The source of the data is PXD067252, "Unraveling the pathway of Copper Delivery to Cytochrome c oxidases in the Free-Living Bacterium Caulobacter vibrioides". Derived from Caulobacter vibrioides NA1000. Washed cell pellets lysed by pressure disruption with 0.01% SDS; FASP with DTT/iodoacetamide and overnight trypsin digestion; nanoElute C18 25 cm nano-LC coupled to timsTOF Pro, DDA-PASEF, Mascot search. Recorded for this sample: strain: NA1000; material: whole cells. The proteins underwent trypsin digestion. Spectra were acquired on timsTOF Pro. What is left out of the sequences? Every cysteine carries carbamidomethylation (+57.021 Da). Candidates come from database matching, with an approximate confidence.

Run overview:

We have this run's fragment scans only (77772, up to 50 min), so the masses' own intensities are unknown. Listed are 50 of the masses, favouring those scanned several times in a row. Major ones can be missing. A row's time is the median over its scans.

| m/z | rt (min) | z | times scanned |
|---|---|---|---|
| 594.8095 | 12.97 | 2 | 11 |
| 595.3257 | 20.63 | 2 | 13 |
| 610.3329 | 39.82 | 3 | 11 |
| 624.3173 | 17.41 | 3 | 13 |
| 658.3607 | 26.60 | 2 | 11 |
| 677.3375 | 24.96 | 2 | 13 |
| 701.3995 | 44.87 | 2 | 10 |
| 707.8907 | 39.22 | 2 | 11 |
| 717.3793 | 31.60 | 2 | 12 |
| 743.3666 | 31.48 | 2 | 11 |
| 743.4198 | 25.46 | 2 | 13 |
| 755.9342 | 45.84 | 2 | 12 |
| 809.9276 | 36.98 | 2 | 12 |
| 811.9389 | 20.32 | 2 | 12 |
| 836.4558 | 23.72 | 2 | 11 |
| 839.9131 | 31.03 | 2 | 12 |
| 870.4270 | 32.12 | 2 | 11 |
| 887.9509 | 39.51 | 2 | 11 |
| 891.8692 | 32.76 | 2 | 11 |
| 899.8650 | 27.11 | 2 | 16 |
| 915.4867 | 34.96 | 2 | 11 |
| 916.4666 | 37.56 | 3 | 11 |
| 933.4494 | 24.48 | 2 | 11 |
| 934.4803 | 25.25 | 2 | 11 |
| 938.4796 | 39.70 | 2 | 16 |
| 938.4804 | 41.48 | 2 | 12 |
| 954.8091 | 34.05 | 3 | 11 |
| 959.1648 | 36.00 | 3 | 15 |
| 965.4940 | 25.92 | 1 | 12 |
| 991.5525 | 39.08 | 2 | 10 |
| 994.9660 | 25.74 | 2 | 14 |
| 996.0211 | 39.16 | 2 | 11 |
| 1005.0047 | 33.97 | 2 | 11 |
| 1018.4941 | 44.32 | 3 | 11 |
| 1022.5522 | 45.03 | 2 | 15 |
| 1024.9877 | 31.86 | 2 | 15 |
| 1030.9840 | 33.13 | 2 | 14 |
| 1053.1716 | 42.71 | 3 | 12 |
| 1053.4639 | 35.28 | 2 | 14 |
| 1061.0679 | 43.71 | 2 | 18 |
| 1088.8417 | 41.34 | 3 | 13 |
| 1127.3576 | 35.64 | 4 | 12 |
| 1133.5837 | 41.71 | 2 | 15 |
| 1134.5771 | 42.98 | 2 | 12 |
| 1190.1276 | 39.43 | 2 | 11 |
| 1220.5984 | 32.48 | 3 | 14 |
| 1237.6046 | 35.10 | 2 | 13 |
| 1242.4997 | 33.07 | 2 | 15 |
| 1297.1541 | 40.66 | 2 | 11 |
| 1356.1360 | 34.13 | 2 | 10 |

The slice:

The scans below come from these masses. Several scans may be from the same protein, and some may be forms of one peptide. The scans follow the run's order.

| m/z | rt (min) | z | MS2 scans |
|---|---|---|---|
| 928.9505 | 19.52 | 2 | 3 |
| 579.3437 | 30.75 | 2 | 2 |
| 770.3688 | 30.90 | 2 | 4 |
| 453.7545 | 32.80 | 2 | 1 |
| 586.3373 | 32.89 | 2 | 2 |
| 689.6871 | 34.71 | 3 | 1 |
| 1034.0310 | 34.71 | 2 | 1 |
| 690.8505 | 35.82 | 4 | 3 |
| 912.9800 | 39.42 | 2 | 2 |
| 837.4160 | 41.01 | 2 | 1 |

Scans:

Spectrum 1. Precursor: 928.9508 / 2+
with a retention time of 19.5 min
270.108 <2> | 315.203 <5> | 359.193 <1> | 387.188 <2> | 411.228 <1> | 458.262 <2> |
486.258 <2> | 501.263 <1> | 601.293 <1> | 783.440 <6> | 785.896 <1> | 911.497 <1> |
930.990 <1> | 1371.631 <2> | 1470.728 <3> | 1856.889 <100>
Best hit: GTEVVDTDEQPGKADPAK, probable, 90%
From: Acetyl-CoA acetyltransferase (CCNA_00938, A0A0H3C4Z7)
Annotation:
ion	m/z
b3-H2O	270.108
y3	315.203
a4	359.193
b4	387.188
a5	458.262
b5	486.258
y5	501.263
b6	601.293
y8	783.440
y9	911.497
y13	1371.631
y14	1470.728
prec	1856.889

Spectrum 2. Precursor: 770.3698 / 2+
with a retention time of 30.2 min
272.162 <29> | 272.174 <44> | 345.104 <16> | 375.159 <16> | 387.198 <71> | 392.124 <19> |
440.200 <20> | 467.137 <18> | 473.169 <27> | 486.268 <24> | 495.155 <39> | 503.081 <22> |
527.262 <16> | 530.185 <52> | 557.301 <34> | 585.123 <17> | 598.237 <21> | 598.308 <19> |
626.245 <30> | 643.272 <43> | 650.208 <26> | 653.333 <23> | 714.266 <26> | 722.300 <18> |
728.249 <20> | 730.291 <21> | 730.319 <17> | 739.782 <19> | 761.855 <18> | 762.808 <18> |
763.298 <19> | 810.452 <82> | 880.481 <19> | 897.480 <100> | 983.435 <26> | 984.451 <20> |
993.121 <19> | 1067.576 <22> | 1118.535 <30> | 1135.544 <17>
Best hit: DGGDQGLSGPVAVDPR, confident, 99%
From: Acetyltransferase (CCNA_00410, A0A0H3C4I8)
Annotation:
ion	m/z
y2	272.174
b4	345.104
y3	387.198
b5	473.169
y4	486.268
b6	530.185
y5	557.301
b7-NH3	626.245
b7	643.272
b8	730.291
prec-NH3²⁺	761.855
y8	810.452
y9	897.480
b11	983.435
y11	1067.576
b13-H2O	1135.544

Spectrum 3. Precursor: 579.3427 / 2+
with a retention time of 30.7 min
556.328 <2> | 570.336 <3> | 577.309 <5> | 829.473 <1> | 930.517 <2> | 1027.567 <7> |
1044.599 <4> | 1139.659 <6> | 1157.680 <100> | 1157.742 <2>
Best hit: IPTLRPAFSR, possible, 60%
From: Acetyl-CoA acetyltransferase (CCNA_00938, A0A0H3C4Z7), if the peptide is right
Annotation:
ion	m/z
prec-H2O²⁺	570.336
y5	577.309
y7-NH3	829.473
y8-NH3	930.517
y9-NH3	1027.567
y9	1044.599
prec	1157.680

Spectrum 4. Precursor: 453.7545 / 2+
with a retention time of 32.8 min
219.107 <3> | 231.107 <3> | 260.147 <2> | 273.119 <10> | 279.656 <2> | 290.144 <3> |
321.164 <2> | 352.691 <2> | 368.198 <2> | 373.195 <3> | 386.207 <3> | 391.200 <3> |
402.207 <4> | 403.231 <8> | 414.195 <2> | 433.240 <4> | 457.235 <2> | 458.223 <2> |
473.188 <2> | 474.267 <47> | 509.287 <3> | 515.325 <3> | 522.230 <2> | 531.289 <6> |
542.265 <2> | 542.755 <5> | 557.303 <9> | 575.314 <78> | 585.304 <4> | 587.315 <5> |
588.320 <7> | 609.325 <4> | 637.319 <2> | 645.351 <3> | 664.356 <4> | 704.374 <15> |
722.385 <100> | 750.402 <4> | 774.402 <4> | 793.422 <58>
Best hit: LAFTAIDR, confident, 99%
From: ATP12 family chaperone protein (CCNA_02056, A0A0H3C829)
Annotation:
ion	m/z
y2-NH3	273.119
y2	290.144
y6-H2O²⁺	352.691
y3-NH3	386.207
internal AFTA	391.200
y3	403.231
b4	433.240
y4-NH3	457.235
y4	474.267
y5-H2O	557.303
y5	575.314
y6-H2O	704.374
y6	722.385
y7	793.422

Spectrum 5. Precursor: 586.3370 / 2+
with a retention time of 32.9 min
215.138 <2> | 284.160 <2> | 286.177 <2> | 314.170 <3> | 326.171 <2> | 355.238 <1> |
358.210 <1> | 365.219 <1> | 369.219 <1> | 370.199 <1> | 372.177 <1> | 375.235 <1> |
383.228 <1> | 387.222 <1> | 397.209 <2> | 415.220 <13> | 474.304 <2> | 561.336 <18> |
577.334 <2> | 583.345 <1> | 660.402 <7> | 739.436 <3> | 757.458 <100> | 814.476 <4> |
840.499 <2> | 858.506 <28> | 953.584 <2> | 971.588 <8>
Best hit: AEITPVSVVTR, confident, 99%
From: Acetyl-CoA acetyltransferase (CCNA_00938, A0A0H3C4Z7)
Annotation:
ion	m/z
internal IT	215.138
internal PVS	284.160
a3	286.177
b3	314.170
y3-NH3	358.210
y3	375.235
internal PVSV	383.228
a4	387.222
b4-H2O	397.209
b4	415.220
y4	474.304
y5	561.336
prec-H2O²⁺	577.334
internal PVSVVT	583.345
y6	660.402
y7	757.458
y8-H2O	840.499
y8	858.506
y9-H2O	953.584
y9	971.588

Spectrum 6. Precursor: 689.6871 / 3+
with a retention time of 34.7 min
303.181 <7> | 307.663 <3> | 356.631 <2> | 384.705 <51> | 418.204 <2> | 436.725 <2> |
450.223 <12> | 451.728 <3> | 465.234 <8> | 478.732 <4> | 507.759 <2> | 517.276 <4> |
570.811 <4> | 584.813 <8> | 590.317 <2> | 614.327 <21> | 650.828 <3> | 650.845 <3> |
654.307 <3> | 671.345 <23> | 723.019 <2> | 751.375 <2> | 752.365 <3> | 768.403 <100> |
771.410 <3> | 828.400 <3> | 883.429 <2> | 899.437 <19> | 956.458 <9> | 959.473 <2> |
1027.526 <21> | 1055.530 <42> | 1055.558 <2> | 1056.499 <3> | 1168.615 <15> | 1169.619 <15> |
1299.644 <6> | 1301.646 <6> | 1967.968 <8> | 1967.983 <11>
Best hit: VGFTNAHTAGVIMPGPVDQR, confident, 99%
From: Acetyltransferase (CCNA_00410, A0A0H3C4I8)
Annotation:
ion	m/z
y2	303.181
y5²⁺	307.663
y7²⁺	384.705
y3	418.204
b9²⁺	450.223
b10²⁺	478.732
y4	517.276
b12²⁺	584.813
y5	614.327
y6	671.345
y7-NH3	751.375
y7	768.403
b8	828.400
b9	899.437
b10	956.458
b11	1055.530
b12	1168.615
b12 13C	1169.619
b13	1299.644
y19	1967.983

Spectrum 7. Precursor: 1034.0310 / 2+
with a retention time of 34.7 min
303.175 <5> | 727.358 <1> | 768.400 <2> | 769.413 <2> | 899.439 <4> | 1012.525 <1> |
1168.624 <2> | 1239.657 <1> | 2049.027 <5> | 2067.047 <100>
The same neutral mass as scan 6, in a different charge state and at about the same time. Shared peaks include that scan's b9, b12, y2 and y7.
Best hit: VGFTNAHTAGVIMPGPVDQR, probable, 90%
From: Acetyltransferase (CCNA_00410, A0A0H3C4I8)
Annotation:
ion	m/z
y2	303.175
b7	727.358
y7	768.400
b9	899.439
y9	1012.525
b12	1168.624
y12	1239.657
prec	2067.047

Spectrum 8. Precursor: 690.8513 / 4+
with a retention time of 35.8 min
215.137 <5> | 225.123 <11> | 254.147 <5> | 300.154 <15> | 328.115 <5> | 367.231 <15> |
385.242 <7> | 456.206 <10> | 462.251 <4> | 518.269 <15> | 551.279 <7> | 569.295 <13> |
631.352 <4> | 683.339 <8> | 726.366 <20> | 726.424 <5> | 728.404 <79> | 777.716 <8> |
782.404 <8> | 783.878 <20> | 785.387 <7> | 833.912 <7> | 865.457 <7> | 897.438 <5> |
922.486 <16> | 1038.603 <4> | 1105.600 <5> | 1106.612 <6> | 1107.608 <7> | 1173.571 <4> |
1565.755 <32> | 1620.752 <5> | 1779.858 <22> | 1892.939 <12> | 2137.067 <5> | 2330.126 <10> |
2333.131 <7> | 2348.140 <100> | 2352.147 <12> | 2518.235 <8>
Best hit: ELGIPDDKLNVN[Deamidated]GGACALGHPIGASGAR, probable, 85%
From: Acetyl-CoA acetyltransferase (CCNA_00938, A0A0H3C4Z7)
Annotation:
ion	m/z
a2	215.137
b2-H2O	225.123
b3	300.154
internal PDD	328.115
internal PDDK	456.206
y6	518.269
internal PDDKL	569.295
y7	631.352
internal PDDKLN	683.339
y16²⁺	726.366
y8	728.404
y17²⁺	783.878
y9	865.457
y10	922.486
y12	1106.612
y12 13C	1107.608
y19	1779.858
y20	1892.939
y24-H2O	2330.126
y24	2348.140
y26	2518.235

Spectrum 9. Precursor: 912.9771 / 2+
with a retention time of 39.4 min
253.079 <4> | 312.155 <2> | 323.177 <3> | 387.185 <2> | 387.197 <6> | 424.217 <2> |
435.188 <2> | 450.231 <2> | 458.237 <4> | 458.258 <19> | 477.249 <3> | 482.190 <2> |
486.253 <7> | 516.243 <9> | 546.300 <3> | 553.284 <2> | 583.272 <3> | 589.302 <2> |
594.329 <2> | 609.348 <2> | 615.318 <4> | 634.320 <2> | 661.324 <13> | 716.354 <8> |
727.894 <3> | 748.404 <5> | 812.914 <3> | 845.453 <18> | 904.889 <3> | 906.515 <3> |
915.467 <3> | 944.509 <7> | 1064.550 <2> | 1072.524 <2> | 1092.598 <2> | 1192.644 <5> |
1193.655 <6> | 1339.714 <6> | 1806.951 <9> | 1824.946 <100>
Best hit: VTEGVFTFVAIDENRK, confident, 99%
From: Acyl-CoA hydrolase (CCNA_00190, A0A0H3C666)
Annotation:
ion	m/z
b3-H2O	312.155
b4	387.185
a5	458.258
b5	486.253
y4	546.300
b6-H2O	615.318
y5	661.324
b7-H2O	716.354
y13²⁺	748.404
y14²⁺	812.914
y7	845.453
y8	944.509
y10	1192.644
y10 13C	1193.655
y11	1339.714
prec	1824.946

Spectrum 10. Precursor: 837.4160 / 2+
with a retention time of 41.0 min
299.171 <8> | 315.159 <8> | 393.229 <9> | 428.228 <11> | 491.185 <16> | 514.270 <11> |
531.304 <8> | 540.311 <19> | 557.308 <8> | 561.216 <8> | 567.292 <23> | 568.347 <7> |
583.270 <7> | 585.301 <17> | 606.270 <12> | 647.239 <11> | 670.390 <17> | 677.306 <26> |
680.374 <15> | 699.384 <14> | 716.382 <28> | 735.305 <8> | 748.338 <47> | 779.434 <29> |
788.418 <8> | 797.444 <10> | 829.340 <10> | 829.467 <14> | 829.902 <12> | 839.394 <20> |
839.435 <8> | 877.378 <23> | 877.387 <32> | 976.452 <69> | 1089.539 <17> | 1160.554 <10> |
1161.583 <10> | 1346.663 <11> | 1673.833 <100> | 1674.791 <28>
Best hit: SAGLGQALVEAACEAAR, probable, 90%
From: Acetyltransferase (CCNA_00410, A0A0H3C4I8)
Annotation:
ion	m/z
internal LGQ	299.171
y4-H2O	428.228
b6	514.270
a7	557.308
b7-H2O	567.292
b7	585.301
y5	606.270
y6	677.306
b8-H2O	680.374
y7	748.338
b9-H2O	779.434
b9	797.444
y8	877.387
y9	976.452
y10	1089.539
prec	1673.833

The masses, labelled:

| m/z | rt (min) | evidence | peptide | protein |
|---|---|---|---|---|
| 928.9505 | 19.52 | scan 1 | GTEVVDTDEQPGKADPAK | Acetyl-CoA acetyltransferase (A0A0H3C4Z7) |
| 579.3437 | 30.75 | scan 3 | IPTLRPAFSR (uncertain) | Acetyl-CoA acetyltransferase (A0A0H3C4Z7), if the peptide is right |
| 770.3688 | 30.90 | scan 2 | DGGDQGLSGPVAVDPR | Acetyltransferase (A0A0H3C4I8) |
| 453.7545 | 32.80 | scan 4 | LAFTAIDR | ATP12 family chaperone protein (A0A0H3C829) |
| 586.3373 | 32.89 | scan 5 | AEITPVSVVTR | Acetyl-CoA acetyltransferase (A0A0H3C4Z7) |
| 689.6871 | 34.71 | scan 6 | VGFTNAHTAGVIMPGPVDQR | Acetyltransferase (A0A0H3C4I8) |
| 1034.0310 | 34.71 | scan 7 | VGFTNAHTAGVIMPGPVDQR | Acetyltransferase (A0A0H3C4I8) |
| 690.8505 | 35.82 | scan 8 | ELGIPDDKLNVN[Deamidated]GGACALGHPIGASGAR | Acetyl-CoA acetyltransferase (A0A0H3C4Z7) |
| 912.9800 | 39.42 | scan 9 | VTEGVFTFVAIDENRK | Acyl-CoA hydrolase (A0A0H3C666) |
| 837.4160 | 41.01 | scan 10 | SAGLGQALVEAACEAAR | Acetyltransferase (A0A0H3C4I8) |

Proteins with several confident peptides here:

- Scans 1, 5 and 8: 3 peptides of Acetyl-CoA acetyltransferase (CCNA_00938, A0A0H3C4Z7). These scans cover residues 201-211, 213-230 and 332-359 of its 395 residues. Scan 3 may belong here too.
- Scans 2, 6, 7 and 10: 3 peptides of Acetyltransferase (CCNA_00410, A0A0H3C4I8). These scans cover residues 97-113, 132-151 and 160-175 of its 176 residues.